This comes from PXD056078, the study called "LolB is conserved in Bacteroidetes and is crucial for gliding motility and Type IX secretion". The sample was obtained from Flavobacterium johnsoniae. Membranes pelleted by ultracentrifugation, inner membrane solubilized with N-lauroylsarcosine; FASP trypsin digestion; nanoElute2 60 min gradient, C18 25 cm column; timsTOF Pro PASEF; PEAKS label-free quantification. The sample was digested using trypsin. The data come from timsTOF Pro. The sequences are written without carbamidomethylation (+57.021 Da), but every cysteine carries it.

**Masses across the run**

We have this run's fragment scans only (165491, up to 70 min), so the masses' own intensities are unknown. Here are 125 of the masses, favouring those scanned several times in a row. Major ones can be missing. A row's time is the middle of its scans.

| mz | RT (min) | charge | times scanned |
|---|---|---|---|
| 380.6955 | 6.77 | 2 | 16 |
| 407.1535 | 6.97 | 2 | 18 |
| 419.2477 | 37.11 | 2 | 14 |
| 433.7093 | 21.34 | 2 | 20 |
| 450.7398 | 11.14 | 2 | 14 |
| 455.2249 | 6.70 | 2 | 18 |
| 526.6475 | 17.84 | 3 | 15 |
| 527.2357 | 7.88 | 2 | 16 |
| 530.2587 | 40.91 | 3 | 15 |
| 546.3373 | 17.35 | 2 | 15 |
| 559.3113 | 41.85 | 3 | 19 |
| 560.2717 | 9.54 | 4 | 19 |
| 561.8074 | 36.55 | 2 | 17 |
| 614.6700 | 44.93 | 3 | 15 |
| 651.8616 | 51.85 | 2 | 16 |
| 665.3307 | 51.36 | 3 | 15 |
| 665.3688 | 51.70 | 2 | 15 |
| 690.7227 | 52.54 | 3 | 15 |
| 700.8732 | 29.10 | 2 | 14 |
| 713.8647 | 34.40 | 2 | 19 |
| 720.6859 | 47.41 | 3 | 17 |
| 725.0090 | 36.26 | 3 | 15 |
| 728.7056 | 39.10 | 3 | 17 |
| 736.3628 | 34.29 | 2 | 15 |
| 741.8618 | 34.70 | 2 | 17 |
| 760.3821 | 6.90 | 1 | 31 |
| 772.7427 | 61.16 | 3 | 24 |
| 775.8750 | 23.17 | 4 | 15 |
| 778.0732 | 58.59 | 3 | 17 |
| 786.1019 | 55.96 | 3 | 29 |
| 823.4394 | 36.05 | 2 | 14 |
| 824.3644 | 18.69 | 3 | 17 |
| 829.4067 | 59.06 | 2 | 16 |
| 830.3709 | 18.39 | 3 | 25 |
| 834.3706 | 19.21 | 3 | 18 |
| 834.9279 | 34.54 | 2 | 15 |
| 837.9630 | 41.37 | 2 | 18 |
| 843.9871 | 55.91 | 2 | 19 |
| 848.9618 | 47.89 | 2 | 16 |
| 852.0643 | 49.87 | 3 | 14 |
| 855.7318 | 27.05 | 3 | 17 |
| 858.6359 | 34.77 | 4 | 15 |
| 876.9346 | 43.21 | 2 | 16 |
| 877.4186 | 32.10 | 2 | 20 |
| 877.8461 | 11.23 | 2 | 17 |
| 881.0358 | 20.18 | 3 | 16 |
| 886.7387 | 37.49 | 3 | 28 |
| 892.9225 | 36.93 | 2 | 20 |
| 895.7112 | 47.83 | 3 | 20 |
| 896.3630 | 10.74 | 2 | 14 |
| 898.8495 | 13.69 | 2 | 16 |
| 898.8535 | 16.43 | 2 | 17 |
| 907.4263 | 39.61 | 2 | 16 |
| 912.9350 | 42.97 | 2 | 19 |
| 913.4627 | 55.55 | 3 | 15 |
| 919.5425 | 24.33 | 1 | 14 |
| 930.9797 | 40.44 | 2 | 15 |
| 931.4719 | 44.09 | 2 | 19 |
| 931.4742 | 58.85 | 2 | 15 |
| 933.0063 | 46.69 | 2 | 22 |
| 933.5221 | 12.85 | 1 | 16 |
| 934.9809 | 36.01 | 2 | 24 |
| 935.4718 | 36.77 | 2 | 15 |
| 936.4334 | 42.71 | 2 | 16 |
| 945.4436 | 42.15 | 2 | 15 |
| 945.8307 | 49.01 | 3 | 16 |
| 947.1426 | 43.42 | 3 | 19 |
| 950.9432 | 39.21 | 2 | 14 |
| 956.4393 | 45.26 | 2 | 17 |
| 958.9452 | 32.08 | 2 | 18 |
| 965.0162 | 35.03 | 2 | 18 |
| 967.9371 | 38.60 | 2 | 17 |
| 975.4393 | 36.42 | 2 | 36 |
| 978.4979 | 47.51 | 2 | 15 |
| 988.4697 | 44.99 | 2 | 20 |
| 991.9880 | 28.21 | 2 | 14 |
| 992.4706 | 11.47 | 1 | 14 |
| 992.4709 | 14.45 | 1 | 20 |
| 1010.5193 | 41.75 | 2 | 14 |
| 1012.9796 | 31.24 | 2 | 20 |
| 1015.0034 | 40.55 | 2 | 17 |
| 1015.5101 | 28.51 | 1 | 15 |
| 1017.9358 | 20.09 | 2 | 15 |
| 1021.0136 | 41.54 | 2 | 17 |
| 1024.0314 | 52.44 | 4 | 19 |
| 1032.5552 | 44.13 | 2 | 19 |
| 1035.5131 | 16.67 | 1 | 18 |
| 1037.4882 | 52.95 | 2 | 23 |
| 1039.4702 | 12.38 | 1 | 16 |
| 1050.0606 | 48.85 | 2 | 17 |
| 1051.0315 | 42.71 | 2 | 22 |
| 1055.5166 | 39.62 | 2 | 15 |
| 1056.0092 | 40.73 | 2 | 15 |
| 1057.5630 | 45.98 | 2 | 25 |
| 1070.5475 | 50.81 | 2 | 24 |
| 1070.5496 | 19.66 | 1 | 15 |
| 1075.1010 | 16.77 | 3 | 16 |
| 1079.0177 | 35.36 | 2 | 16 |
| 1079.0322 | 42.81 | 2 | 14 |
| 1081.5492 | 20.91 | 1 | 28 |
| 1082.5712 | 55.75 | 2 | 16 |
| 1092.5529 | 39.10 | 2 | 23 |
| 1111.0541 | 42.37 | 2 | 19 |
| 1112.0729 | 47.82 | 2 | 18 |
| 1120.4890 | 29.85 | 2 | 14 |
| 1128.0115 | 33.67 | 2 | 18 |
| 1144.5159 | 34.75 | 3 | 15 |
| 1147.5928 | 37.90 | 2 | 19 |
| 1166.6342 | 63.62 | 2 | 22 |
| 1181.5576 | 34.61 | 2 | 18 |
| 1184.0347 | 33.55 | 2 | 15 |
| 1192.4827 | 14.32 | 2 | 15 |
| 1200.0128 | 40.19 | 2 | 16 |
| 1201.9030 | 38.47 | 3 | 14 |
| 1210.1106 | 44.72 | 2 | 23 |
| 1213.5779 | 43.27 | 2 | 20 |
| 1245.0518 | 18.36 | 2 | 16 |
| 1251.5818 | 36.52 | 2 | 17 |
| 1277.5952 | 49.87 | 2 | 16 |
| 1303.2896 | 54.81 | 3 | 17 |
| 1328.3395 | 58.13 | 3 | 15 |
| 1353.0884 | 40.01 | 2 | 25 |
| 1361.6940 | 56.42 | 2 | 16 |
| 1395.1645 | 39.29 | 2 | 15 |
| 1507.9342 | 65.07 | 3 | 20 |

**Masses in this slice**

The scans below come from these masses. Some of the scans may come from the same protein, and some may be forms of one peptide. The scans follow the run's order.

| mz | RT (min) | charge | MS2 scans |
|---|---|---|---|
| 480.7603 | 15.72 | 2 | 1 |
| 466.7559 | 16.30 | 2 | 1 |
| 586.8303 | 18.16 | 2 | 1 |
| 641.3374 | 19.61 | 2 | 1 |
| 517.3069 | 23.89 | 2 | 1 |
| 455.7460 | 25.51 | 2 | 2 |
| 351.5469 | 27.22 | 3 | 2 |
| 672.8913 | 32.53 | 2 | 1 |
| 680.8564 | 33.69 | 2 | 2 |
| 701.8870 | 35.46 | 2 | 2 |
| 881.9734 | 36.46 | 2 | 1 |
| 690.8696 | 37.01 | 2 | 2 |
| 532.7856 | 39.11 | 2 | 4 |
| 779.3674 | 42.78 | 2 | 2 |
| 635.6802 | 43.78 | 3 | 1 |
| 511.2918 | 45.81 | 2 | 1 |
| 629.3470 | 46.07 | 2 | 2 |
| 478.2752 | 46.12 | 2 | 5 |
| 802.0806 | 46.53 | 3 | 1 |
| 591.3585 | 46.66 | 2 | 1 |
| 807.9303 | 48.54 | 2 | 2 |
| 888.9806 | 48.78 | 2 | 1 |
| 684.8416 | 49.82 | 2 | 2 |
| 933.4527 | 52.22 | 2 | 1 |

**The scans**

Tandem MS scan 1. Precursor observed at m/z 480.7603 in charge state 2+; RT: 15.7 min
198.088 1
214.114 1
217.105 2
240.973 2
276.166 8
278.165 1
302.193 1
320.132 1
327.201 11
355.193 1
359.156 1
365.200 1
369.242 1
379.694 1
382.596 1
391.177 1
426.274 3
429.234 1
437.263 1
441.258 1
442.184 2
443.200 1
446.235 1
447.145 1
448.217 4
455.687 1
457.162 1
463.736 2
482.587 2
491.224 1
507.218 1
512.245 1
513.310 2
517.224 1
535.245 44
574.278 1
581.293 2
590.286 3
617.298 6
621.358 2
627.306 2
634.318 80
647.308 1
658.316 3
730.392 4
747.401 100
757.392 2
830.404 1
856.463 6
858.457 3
Candidate sequences: {"NVIVSGDTR": "99%"}
Peaks accounted for: 276.166 is y2 | 327.201 is b3 | 359.156 is internal VSGD | 365.200 is y7-H2O²⁺ | 426.274 is b4 | 448.217 is y4 | 513.310 is b5 | 535.245 is y5 | 617.298 is y6-NH3 | 634.318 is y6 | 747.401 is y7

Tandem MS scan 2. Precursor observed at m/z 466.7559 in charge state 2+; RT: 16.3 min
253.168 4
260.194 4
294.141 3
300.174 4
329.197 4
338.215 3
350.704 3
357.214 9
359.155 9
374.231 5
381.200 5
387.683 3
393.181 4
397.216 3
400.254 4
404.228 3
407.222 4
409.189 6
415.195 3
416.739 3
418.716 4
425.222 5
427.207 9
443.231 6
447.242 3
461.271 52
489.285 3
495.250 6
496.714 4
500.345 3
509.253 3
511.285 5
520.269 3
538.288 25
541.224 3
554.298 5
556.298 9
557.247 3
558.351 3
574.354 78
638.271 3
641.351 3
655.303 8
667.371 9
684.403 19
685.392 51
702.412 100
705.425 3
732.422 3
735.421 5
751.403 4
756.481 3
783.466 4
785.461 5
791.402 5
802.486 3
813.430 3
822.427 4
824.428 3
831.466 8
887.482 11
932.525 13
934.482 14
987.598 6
Candidate sequences: {"TEQISNLK": "99%"}
Peaks accounted for: 260.194 is y2 | 357.214 is y3-NH3 | 359.155 is b3 | 407.222 is y7-H2O²⁺ | 461.271 is y4 | 574.354 is y5 | 655.303 is b6-H2O | 684.403 is y6-H2O | 685.392 is y6-NH3 | 702.412 is y6

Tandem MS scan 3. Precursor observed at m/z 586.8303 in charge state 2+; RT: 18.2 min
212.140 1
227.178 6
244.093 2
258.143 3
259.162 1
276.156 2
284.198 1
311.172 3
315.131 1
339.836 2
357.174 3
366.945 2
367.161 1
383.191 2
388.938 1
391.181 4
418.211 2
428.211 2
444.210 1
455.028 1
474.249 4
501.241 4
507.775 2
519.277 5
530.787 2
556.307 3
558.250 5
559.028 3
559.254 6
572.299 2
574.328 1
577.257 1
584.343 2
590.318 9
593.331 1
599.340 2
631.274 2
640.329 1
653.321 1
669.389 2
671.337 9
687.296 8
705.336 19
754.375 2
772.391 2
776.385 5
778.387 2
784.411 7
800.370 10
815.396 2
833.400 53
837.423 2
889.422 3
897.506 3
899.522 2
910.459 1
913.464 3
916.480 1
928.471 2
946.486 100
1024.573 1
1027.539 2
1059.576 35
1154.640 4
Candidate sequences: {"IILGADAKDEK": "99%"}
Peaks accounted for: 227.178 is b2 | 244.093 is internal GAD | 258.143 is y2-H2O | 276.156 is y2 | 284.198 is internal ILG | 315.131 is internal GADA | 391.181 is y3 | 444.210 is internal AKDE | 519.277 is y4 | 572.299 is y5-H2O | 590.318 is y5 | 705.336 is y6 | 776.385 is y7 | 815.396 is y8-H2O | 833.400 is y8 | 897.506 is b9 | 928.471 is y9-H2O | 946.486 is y9 | 1059.576 is y10

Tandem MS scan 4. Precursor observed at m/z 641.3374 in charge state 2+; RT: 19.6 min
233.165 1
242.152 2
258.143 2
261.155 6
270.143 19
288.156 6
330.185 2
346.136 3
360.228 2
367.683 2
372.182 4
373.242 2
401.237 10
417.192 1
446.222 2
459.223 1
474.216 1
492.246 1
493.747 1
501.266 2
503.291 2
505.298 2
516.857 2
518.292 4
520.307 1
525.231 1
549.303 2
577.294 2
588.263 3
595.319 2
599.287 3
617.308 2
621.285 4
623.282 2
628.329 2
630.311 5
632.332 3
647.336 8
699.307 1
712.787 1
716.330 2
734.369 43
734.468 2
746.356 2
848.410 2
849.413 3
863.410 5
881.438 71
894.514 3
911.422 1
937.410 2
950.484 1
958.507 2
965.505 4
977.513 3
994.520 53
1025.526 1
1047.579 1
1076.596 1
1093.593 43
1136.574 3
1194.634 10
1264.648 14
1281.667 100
Candidate sequences: {"STVLFSEKENK": "99%"}
Peaks accounted for: 258.143 is internal EK | 261.155 is y2 | 270.143 is b3-H2O | 288.156 is b3 | 360.228 is internal VLF | 367.683 is y6²⁺ | 372.182 is y3-H2O | 373.242 is a4 | 401.237 is b4 | 474.216 is internal SEKE | 492.246 is internal FSEK | 501.266 is y4-NH3 | 518.292 is y4 | 630.311 is y5-NH3 | 632.332 is precursor-H2O²⁺ | 647.336 is y5 | 734.369 is y6 | 881.438 is y7 | 994.520 is y8 | 1093.593 is y9 | 1194.634 is y10 | 1281.667 is precursor

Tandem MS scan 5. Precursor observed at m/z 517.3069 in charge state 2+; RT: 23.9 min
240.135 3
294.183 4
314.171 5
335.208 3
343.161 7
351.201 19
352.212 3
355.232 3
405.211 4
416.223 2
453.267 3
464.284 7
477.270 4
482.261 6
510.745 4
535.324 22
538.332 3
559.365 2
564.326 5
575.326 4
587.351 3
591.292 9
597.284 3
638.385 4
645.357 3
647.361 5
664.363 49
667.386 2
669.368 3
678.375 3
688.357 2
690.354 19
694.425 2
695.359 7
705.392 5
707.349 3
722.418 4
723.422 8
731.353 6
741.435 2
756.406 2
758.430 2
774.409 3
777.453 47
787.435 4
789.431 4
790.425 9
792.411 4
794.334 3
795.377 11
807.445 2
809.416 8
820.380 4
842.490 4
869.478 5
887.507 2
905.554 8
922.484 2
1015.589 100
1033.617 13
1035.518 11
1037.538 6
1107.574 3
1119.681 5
Candidate sequences: {"QKIEAIGFK": "99%"}
Peaks accounted for: 240.135 is b2-NH3 | 294.183 is y2 | 314.171 is internal IEA | 351.201 is y3 | 464.284 is y4 | 482.261 is b4-NH3 | 535.324 is y5 | 664.363 is y6 | 722.418 is b7-H2O | 777.453 is y7 | 869.478 is b8-H2O | 887.507 is b8 | 905.554 is y8

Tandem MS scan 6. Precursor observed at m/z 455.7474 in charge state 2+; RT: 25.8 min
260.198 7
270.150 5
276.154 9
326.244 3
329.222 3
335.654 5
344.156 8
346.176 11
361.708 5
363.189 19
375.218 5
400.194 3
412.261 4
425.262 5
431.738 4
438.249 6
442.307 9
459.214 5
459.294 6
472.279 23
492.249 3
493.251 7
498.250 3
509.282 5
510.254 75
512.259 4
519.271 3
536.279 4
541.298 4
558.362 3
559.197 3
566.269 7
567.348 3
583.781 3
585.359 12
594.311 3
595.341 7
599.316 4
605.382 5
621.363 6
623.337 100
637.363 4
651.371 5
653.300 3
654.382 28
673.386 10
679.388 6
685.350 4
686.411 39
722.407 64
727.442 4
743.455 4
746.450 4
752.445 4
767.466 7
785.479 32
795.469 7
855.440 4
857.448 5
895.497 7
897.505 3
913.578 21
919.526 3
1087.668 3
Relative to scan 4, this peptide measures about 371.18 Da lighter. Moved by the same mass: scan 4's y5 to 276.154 (y2 here), y6 to 363.189 (y3 here), y7 to 510.254 (y4 here), y8 to 623.337 (y5 here), y9 to 722.407 (y6 here).
Candidate sequences: {"STVLFSEK": "99%"}
Peaks accounted for: 276.154 is y2 | 361.708 is y6²⁺ | 363.189 is y3 | 492.249 is y4-H2O | 510.254 is y4 | 623.337 is y5 | 722.407 is y6

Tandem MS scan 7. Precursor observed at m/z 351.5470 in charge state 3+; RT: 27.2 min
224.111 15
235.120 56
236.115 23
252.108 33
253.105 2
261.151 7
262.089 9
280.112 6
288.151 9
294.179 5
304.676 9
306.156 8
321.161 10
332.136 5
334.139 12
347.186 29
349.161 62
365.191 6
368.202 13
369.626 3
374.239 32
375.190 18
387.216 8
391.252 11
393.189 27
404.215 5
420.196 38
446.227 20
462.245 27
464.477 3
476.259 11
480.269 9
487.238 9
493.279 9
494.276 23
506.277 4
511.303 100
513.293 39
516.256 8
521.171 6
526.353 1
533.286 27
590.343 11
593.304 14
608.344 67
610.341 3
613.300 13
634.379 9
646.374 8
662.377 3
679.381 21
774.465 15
Candidate sequences: {"FIIAPHNIK": "99%"}
Peaks accounted for: 304.676 is y5²⁺ | 365.191 is internal HNI | 374.239 is b3 | 420.196 is internal APHN | 493.279 is y4-H2O | 608.344 is y5 | 679.381 is b6

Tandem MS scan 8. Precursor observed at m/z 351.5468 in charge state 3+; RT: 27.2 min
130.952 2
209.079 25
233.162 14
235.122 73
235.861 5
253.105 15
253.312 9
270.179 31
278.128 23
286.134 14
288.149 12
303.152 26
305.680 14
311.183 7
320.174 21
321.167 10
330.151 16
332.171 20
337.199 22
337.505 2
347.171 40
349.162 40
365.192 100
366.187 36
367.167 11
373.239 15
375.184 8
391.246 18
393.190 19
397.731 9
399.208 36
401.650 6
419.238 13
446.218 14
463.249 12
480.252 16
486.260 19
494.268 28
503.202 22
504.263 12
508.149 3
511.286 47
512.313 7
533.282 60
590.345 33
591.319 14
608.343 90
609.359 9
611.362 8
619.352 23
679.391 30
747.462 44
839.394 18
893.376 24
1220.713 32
Candidate sequences: {"FIIAPHNIK": "90%"}
Peaks accounted for: 233.162 is a2 | 494.268 is y4-NH3 | 591.319 is y5-NH3 | 608.343 is y5 | 679.391 is b6

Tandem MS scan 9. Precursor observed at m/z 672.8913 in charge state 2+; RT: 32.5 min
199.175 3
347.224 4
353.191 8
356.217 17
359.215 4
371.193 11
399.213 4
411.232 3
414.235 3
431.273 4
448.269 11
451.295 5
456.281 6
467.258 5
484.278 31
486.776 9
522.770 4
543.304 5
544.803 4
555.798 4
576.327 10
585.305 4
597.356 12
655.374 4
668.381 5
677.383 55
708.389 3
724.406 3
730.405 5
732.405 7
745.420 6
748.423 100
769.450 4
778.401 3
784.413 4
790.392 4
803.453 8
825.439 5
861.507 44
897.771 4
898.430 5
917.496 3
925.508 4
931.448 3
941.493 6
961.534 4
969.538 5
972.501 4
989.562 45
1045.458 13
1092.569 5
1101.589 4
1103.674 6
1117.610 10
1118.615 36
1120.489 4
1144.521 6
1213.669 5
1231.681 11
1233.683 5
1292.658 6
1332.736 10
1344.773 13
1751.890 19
Candidate sequences: {"ILEQIATQTSLK": "99%"}
Peaks accounted for: 347.224 is y3 | 356.217 is b3 | 371.193 is internal LEQ | 414.235 is internal QIAT | 448.269 is y4 | 456.281 is a4 | 467.258 is b4-NH3 | 484.278 is b4 | 486.776 is y9-NH3²⁺ | 576.327 is y5 | 597.356 is b5 | 677.383 is y6 | 730.405 is y7-H2O | 748.423 is y7 | 769.450 is b7 | 861.507 is y8 | 989.562 is y9 | 1101.589 is y10-NH3 | 1118.615 is y10 | 1213.669 is y11-H2O | 1231.681 is y11 | 1344.773 is precursor

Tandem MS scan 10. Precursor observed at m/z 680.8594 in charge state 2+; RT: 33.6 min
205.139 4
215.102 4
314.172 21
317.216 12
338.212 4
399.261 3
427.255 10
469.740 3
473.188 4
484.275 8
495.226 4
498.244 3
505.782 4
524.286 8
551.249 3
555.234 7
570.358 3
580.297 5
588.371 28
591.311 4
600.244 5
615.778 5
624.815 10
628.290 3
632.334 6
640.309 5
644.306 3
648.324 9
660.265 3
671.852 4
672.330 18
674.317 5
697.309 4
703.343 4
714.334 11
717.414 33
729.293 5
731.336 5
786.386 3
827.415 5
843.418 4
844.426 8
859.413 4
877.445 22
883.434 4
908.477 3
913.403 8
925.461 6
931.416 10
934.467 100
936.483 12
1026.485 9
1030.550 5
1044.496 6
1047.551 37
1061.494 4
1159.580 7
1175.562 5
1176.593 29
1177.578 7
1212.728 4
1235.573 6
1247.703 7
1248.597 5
Candidate sequences: {"LAELGCEGTIIGK": "99%"}
Peaks accounted for: 314.172 is b3 | 317.216 is y3 | 399.261 is a4 | 427.255 is b4 | 484.275 is b5 | 570.358 is y6-H2O | 588.371 is y6 | 644.306 is b6 | 671.852 is precursor-H2O²⁺ | 717.414 is y7 | 877.445 is y8 | 913.403 is b9-H2O | 931.416 is b9 | 934.467 is y9 | 1026.485 is b10-H2O | 1044.496 is b10 | 1047.551 is y10 | 1176.593 is y11

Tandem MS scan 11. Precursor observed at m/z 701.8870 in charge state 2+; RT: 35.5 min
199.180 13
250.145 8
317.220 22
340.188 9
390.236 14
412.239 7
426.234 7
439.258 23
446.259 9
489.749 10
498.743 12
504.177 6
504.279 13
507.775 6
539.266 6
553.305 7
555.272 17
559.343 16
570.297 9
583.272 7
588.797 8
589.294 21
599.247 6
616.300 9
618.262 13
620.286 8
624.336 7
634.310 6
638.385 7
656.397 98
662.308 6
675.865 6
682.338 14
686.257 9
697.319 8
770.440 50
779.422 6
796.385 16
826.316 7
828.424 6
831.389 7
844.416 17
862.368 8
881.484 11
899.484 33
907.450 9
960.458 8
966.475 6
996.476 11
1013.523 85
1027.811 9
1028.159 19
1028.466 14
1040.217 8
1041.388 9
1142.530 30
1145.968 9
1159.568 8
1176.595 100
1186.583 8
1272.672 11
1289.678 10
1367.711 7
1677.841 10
Candidate sequences: {"IIYNENPLEVAK": "99%"}
Peaks accounted for: 199.180 is a2 | 317.220 is y3 | 340.188 is internal PLE | 390.236 is b3 | 446.259 is y4 | 504.279 is b4 | 559.343 is y5 | 588.797 is y10²⁺ | 616.300 is b5-NH3 | 638.385 is y6-H2O | 656.397 is y6 | 770.440 is y7 | 844.416 is b7 | 881.484 is y8-H2O | 899.484 is y8 | 1013.523 is y9 | 1159.568 is y10-NH3 | 1176.595 is y10 | 1289.678 is y11

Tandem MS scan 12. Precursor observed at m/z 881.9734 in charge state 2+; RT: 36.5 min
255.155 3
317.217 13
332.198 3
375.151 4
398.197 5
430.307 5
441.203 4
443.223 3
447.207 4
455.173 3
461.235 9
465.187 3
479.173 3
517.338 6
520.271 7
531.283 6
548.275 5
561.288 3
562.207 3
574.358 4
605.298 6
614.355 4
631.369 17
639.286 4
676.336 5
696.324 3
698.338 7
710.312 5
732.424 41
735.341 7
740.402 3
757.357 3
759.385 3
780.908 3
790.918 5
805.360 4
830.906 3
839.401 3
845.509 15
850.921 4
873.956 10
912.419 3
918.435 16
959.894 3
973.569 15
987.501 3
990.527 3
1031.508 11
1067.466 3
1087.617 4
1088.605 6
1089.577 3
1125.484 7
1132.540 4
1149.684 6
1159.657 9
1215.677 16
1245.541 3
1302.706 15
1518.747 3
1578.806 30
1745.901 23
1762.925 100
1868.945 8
Candidate sequences: {"IAFESGANQITGGSIAVK": "99%"}
Peaks accounted for: 317.217 is y3 | 332.198 is b3 | 430.307 is y4 | 443.223 is b4-H2O | 461.235 is b4 | 517.338 is y5 | 548.275 is b5 | 574.358 is y6 | 605.298 is b6 | 614.355 is y7-NH3 | 631.369 is y7 | 676.336 is b7 | 732.424 is y8 | 780.908 is y16-H2O²⁺ | 845.509 is y9 | 918.435 is b9 | 973.569 is y10 | 1031.508 is b10 | 1087.617 is y11 | 1215.677 is y13 | 1302.706 is y14 | 1578.806 is y16

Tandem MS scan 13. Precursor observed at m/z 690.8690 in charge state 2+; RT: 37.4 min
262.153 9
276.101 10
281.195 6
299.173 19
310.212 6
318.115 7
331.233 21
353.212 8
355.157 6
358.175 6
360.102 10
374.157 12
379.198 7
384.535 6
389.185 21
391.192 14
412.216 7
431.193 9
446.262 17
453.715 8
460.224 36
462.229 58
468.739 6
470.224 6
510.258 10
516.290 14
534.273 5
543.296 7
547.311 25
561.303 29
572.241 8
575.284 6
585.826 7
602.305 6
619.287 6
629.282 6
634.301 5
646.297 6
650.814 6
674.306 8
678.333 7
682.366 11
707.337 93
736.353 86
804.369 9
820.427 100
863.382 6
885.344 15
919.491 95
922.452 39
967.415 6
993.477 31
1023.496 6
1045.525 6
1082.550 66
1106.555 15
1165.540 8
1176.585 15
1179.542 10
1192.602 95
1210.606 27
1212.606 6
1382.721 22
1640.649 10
Candidate sequences: {"GIQYVICTDIAK": "99%"}
Peaks accounted for: 299.173 is b3 | 331.233 is y3 | 446.262 is y4 | 462.229 is b4 | 543.296 is b5-H2O | 547.311 is y5 | 561.303 is b5 | 707.337 is y6 | 820.427 is y7 | 919.491 is y8 | 1082.550 is y9 | 1192.602 is y10-H2O | 1210.606 is y10

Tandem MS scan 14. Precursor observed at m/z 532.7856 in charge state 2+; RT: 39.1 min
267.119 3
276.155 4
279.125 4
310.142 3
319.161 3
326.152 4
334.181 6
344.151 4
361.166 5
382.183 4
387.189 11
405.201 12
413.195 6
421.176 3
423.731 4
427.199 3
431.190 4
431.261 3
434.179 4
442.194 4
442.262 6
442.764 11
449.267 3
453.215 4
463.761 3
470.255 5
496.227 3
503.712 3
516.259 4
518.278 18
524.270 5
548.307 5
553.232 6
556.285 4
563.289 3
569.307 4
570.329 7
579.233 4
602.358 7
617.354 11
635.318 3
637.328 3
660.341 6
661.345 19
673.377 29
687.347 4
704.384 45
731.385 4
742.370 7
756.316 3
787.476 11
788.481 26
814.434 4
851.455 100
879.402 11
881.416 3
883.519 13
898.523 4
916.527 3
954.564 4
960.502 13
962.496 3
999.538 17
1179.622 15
Candidate sequences: {"NVFSVLEEK": "99%"}
Peaks accounted for: 276.155 is y2 | 387.189 is y3-H2O | 405.201 is y3 | 431.190 is b4-NH3 | 518.278 is y4 | 524.270 is precursor-NH3²⁺ | 617.354 is y5 | 687.347 is y6-NH3 | 704.384 is y6 | 851.455 is y7

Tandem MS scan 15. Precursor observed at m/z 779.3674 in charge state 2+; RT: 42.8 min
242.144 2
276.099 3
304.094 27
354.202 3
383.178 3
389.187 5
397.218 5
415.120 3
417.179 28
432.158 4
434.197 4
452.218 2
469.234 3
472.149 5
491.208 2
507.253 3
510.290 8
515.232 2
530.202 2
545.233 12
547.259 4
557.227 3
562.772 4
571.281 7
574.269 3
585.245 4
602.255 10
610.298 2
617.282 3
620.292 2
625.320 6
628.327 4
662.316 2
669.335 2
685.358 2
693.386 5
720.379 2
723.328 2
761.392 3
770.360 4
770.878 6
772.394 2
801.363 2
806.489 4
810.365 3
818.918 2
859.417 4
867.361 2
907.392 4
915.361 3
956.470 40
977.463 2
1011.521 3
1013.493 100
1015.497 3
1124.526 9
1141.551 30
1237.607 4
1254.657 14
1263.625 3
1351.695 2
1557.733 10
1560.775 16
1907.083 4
Candidate sequences: {"DGMLQGPSFDLYSK": "99%"}
Peaks accounted for: 276.099 is a3 | 304.094 is b3 | 389.187 is a4 | 417.179 is b4 | 507.253 is y9²⁺ | 510.290 is y4 | 545.233 is b5 | 562.772 is y10-NH3²⁺ | 571.281 is y10²⁺ | 585.245 is b6-NH3 | 602.255 is b6 | 625.320 is y5 | 770.360 is precursor-H2O²⁺ | 772.394 is y6 | 859.417 is y7 | 956.470 is y8 | 1013.493 is y9 | 1124.526 is y10-NH3 | 1141.551 is y10 | 1237.607 is y11-NH3 | 1254.657 is y11

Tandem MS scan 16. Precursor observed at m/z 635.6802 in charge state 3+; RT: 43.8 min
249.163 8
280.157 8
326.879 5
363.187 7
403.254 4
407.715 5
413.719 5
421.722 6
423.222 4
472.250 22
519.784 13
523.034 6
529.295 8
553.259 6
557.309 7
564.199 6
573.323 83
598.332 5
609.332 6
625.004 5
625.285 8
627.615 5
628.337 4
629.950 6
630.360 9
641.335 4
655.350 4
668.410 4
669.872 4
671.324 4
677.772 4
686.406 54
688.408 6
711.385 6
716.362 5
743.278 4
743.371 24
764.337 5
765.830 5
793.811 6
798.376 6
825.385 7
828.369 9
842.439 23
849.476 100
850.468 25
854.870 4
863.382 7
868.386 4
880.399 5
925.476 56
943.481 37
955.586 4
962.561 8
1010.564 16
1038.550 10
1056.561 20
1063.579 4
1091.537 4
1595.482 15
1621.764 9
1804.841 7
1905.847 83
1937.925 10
Candidate sequences: {"KNNTVADVTIYLPLDTK": "99%"}
Peaks accounted for: 363.187 is y3 | 421.722 is b8²⁺ | 472.250 is b9²⁺ | 519.784 is b10-H2O²⁺ | 557.309 is b5 | 573.323 is y5 | 628.337 is b6 | 630.360 is y11-H2O²⁺ | 668.410 is y6-H2O | 686.406 is y6 | 743.371 is b7 | 842.439 is b8 | 849.476 is y7 | 925.476 is b9-H2O | 943.481 is b9 | 962.561 is y8 | 1038.550 is b10-H2O | 1056.561 is b10

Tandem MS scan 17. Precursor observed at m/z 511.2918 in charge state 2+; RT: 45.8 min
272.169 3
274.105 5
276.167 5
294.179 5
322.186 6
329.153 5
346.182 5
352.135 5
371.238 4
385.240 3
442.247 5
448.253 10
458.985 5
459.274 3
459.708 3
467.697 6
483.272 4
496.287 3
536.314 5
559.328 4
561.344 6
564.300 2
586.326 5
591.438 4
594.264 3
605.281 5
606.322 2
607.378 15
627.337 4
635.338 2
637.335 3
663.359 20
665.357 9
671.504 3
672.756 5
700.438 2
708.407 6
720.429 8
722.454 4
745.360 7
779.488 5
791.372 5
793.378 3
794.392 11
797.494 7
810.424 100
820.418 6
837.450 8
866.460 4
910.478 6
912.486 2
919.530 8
Candidate sequences: {"ALEFLGPFK": "90%"}
Peaks accounted for: 294.179 is y2 | 448.253 is y4 | 561.344 is y5 | 708.407 is y6 | 820.418 is y7-NH3 | 837.450 is y7

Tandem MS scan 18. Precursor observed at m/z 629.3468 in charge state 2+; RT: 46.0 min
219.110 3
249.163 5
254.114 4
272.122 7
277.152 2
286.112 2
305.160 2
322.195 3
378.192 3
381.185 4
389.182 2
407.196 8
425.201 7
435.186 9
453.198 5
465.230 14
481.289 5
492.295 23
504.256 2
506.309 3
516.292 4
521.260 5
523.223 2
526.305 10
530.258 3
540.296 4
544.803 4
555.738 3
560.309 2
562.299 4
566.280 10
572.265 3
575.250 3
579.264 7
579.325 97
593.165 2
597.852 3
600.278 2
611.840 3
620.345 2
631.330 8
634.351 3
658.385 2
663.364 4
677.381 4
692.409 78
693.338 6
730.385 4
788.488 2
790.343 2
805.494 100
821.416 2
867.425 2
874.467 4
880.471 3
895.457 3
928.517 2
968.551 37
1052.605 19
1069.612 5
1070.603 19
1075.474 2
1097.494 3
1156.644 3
Candidate sequences: {"TSTYLISGIFR": "99%"}
Peaks accounted for: 272.122 is b3-H2O | 305.160 is y2-NH3 | 425.201 is a4 | 435.186 is b4-H2O | 453.198 is b4 | 492.295 is y4 | 526.305 is y9-H2O²⁺ | 562.299 is y5-NH3 | 566.280 is b5 | 579.325 is y5 | 620.345 is precursor-H2O²⁺ | 692.409 is y6 | 805.494 is y7 | 968.551 is y8 | 1069.612 is y9 | 1156.644 is y10

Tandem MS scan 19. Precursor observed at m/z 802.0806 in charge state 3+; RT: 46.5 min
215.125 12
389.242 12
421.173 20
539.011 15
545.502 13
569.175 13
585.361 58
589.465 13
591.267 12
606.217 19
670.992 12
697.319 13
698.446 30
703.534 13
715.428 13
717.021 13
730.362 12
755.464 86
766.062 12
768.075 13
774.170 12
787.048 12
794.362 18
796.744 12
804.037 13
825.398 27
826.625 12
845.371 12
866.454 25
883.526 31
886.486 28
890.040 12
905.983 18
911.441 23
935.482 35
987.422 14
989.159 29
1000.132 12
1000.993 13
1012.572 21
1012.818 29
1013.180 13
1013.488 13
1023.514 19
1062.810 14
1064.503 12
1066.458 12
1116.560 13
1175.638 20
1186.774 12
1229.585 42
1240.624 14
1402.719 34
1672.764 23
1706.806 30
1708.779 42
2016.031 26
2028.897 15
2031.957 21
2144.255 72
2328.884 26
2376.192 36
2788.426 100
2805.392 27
Candidate sequences: {"TIWFHSASLGEYEQGLPVIEK": "90%"}
Peaks accounted for: 389.242 is y3 | 421.173 is internal YEQ | 585.361 is y5 | 698.446 is y6 | 755.464 is y7 | 825.398 is b14²⁺ | 845.371 is b15-NH3²⁺ | 883.526 is y8 | 1012.572 is y9 | 1175.638 is y10 | 1229.585 is b11 | 1706.806 is b15

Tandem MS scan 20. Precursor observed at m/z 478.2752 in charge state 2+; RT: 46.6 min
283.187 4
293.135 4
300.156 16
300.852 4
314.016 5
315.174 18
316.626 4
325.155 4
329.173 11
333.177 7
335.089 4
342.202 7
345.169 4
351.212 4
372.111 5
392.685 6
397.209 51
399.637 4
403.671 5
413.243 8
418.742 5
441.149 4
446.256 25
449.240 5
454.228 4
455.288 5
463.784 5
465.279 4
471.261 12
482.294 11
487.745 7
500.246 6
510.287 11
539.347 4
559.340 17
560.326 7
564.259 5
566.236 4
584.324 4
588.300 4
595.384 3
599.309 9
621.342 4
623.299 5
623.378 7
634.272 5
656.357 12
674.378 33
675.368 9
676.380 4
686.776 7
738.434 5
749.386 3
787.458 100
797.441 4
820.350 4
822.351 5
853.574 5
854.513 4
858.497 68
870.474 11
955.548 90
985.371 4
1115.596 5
Candidate sequences: {"PAIDIIEGK": "99%"}
Peaks accounted for: 300.156 is internal AID | 329.173 is y6-NH3²⁺ | 333.177 is y3 | 342.202 is internal IDI | 397.209 is b4 | 413.243 is internal AIDI | 446.256 is y4 | 455.288 is internal IDII | 510.287 is b5 | 559.340 is y5 | 595.384 is a6 | 623.378 is b6 | 656.357 is y6-H2O | 674.378 is y6 | 787.458 is y7 | 858.497 is y8 | 955.548 is precursor

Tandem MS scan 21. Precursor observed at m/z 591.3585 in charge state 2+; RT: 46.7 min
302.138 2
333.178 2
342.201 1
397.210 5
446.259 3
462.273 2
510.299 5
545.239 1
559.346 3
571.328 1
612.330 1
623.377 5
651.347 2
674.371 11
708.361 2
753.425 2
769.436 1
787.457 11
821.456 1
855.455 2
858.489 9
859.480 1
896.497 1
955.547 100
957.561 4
Relative to scan 20, the neutral mass is about 226.17 Da heavier. Recurring here: scan 20's y3, y4, y5, y6, y7 and y8. Moved by the same mass: that scan's b4 to 623.377 (b6 here).
Candidate sequences: {"IIPAIDIIEGK": "99%"}
Peaks accounted for: 333.178 is y3 | 342.201 is internal IDI | 397.210 is internal PAID | 446.259 is y4 | 559.346 is y5 | 623.377 is b6 | 674.371 is y6 | 787.457 is y7 | 858.489 is y8 | 955.547 is y9

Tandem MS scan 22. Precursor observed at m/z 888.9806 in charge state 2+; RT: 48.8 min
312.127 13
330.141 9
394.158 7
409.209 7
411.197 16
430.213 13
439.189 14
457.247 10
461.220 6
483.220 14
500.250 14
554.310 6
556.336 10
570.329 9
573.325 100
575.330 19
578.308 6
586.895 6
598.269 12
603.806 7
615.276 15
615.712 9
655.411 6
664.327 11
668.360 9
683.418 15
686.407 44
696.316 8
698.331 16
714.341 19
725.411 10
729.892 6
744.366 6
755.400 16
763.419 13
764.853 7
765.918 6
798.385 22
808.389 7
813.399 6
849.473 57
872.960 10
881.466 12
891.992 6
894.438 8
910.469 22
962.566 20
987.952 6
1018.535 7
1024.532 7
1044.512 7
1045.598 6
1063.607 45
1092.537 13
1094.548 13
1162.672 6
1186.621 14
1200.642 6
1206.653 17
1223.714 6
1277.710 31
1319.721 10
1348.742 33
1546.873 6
Relative to scan 16, the neutral mass is about 128.07 Da lighter. Recurring here: that scan's y5, y6, y7 and y8.
Candidate sequences: {"NNTVADVTIYLPLDTK": "99%"}
Peaks accounted for: 312.127 is b3-H2O | 330.141 is b3 | 411.197 is b4-H2O | 483.220 is b5-NH3 | 500.250 is b5 | 573.325 is y5 | 615.276 is b6 | 686.407 is y6 | 714.341 is b7 | 765.918 is y14-H2O²⁺ | 849.473 is y7 | 910.469 is b9-H2O | 962.566 is y8 | 1045.598 is y9-H2O | 1063.607 is y9 | 1162.672 is y10 | 1186.621 is b11-H2O | 1277.710 is y11 | 1348.742 is y12

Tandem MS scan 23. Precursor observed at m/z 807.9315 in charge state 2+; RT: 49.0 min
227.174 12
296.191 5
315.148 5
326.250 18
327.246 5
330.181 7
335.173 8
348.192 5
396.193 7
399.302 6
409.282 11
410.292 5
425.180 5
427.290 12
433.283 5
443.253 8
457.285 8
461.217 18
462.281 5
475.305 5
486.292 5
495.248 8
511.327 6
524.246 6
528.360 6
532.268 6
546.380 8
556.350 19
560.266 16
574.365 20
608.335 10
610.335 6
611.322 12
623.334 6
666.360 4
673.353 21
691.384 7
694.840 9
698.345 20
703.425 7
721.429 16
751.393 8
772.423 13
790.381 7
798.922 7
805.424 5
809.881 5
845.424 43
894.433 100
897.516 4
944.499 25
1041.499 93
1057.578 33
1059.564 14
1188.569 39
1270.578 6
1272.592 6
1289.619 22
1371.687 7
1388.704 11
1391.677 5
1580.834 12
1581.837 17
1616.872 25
Candidate sequences: {"IIVTFFSPSGYEVR": "90%"}
Peaks accounted for: 227.174 is b2 | 326.250 is b3 | 330.181 is internal VTF-H2O | 348.192 is internal VTF | 396.193 is internal TFF | 409.282 is b4-H2O | 427.290 is b4 | 556.350 is b5-H2O | 574.365 is b5 | 694.840 is y12²⁺ | 703.425 is b6-H2O | 721.429 is b6 | 751.393 is y13²⁺ | 790.381 is y7-NH3 | 798.922 is precursor-H2O²⁺ | 894.433 is y8 | 1041.499 is y9 | 1188.569 is y10 | 1272.592 is y11-NH3 | 1289.619 is y11 | 1388.704 is y12
Likely also present: ASSSQVLVFSYIGMK, charge 2, m/z 808.92; its peaks: 335.173 is y3 | 560.266 is b6 | 611.322 is y5 | 673.353 is b7 | 772.423 is b8 | 845.424 is y7 | 1057.578 is y9

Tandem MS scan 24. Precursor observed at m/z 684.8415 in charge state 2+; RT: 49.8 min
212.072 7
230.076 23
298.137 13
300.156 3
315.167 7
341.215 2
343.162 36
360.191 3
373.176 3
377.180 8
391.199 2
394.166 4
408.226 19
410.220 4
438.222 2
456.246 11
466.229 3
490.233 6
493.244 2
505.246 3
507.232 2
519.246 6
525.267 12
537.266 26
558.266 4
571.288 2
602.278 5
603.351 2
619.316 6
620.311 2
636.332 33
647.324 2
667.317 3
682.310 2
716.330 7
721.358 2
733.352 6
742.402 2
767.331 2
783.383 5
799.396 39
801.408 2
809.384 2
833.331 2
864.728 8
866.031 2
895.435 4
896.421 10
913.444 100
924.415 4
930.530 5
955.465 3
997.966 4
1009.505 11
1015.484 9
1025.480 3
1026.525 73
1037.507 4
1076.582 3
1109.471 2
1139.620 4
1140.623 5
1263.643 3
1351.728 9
Candidate sequences: {"DNILNYVENFK": "99%"}
Peaks accounted for: 230.076 is b2 | 315.167 is a3 | 343.162 is b3 | 377.180 is internal NYV | 391.199 is y3-NH3 | 408.226 is y3 | 456.246 is b4 | 490.233 is internal VENF | 505.246 is y8-NH3²⁺ | 537.266 is y4 | 619.316 is y5-NH3 | 636.332 is y5 | 716.330 is b6-NH3 | 733.352 is b6 | 799.396 is y6 | 895.435 is y7-H2O | 896.421 is y7-NH3 | 913.444 is y7 | 1009.505 is y8-NH3 | 1026.525 is y8 | 1139.620 is y9 | 1140.623 is y9 M+1

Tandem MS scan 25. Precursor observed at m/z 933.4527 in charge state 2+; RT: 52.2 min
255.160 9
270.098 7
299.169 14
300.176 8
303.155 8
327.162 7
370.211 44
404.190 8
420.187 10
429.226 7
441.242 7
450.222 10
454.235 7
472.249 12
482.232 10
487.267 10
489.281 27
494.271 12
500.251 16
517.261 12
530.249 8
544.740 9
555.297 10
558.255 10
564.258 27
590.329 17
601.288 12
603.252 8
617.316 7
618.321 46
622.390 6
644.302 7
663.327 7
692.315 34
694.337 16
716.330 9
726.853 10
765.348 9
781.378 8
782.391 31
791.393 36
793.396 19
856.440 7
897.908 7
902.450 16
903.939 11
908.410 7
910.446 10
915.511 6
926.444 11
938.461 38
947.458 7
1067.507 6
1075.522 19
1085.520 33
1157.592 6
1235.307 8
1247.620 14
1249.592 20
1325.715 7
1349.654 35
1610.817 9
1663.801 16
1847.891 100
Candidate sequences: {"ALNAFTYFFVQNESSK": "99%"}
Peaks accounted for: 299.169 is b3 | 370.211 is b4 | 450.222 is y4 | 500.251 is b5-NH3 | 564.258 is y5 | 590.329 is a6 | 601.288 is b6-NH3 | 618.321 is b6 | 692.315 is y6 | 781.378 is b7 | 791.393 is y7 | 910.446 is b8-H2O | 938.461 is y8 | 1067.507 is y9-H2O | 1075.522 is b9 | 1085.520 is y9 | 1349.654 is y11 | 1663.801 is y14-H2O

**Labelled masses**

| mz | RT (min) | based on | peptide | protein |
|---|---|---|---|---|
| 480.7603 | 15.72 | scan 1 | NVIVSGDTR | 3-deoxy-D-manno-octulosonic acid transferase (A5FJ66) |
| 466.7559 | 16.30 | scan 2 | TEQISNLK | 3-deoxy-D-manno-octulosonic acid transferase (A5FJ66) |
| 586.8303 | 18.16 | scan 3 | IILGADAKDEK | hisA |
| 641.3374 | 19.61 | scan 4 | STVLFSEKENK | 3-deoxy-D-manno-octulosonic acid transferase (A5FJ66) |
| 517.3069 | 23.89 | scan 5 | QKIEAIGFK | 3-deoxy-D-manno-octulosonic acid transferase (A5FJ66) |
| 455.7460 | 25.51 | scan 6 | STVLFSEK | 3-deoxy-D-manno-octulosonic acid transferase (A5FJ66) |
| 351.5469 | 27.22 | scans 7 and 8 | FIIAPHNIK | 3-deoxy-D-manno-octulosonic acid transferase (A5FJ66) |
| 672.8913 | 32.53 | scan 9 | ILEQIATQTSLK | hisA |
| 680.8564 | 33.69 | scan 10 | LAELGCEGTIIGK | hisA |
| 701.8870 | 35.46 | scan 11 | IIYNENPLEVAK | hisA |
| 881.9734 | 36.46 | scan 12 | IAFESGANQITGGSIAVK | hisA |
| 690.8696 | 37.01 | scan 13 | GIQYVICTDIAK | hisA |
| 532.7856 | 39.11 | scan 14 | NVFSVLEEK | 3-deoxy-D-manno-octulosonic acid transferase (A5FJ66) |
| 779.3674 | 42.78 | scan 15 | DGMLQGPSFDLYSK | hisA |
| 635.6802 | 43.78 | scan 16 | KNNTVADVTIYLPLDTK | 3-deoxy-D-manno-octulosonic acid transferase (A5FJ66) |
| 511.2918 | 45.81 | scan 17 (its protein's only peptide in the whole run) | ALEFLGPFK | Limiting CO2-inducible protein B/C beta carbonyic anhydrase domain-containing protein (A0A1J7CQ20) (rests on one peptide) |
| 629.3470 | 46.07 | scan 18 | TSTYLISGIFR | 3-deoxy-D-manno-octulosonic acid transferase (A5FJ66) |
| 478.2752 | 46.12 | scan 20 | PAIDIIEGK | hisA |
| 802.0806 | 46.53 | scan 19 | TIWFHSASLGEYEQGLPVIEK | 3-deoxy-D-manno-octulosonic acid transferase (A5FJ66) |
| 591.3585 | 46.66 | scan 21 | IIPAIDIIEGK | hisA |
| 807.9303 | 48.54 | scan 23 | IIVTFFSPSGYEVR | 3-deoxy-D-manno-octulosonic acid transferase (A5FJ66) |
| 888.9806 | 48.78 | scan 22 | NNTVADVTIYLPLDTK | 3-deoxy-D-manno-octulosonic acid transferase (A5FJ66) |
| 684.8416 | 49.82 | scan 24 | DNILNYVENFK | 3-deoxy-D-manno-octulosonic acid transferase (A5FJ66) |
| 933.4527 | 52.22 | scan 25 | ALNAFTYFFVQNESSK | 3-deoxy-D-manno-octulosonic acid transferase (A5FJ66) |

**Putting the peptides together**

- Scans 1, 2, 4, 5, 6, 7, 8, 14, 16, 18, 19, 22, 23, 24 and 25: 14 peptides of 3-deoxy-D-manno-octulosonic acid transferase (Fjoh_1726, A5FJ66). These scans cover residues 35-43, 50-70, 80-110, 145-155, 171-204, 215-225, 257-273 and 279-289 of its 409 residues.
- Scans 3, 9, 10, 11, 12, 13, 15, 20 and 21: 9 peptides of 1-(5-phosphoribosyl)-5-[(5-phosphoribosylamino)methylideneamino] imidazole-4-carboxamide isomerase (hisA, A5FFX7). These scans cover residues 3-13, 26-37, 65-76, 91-108, 125-135, 160-185 and 210-222 of its 240 residues.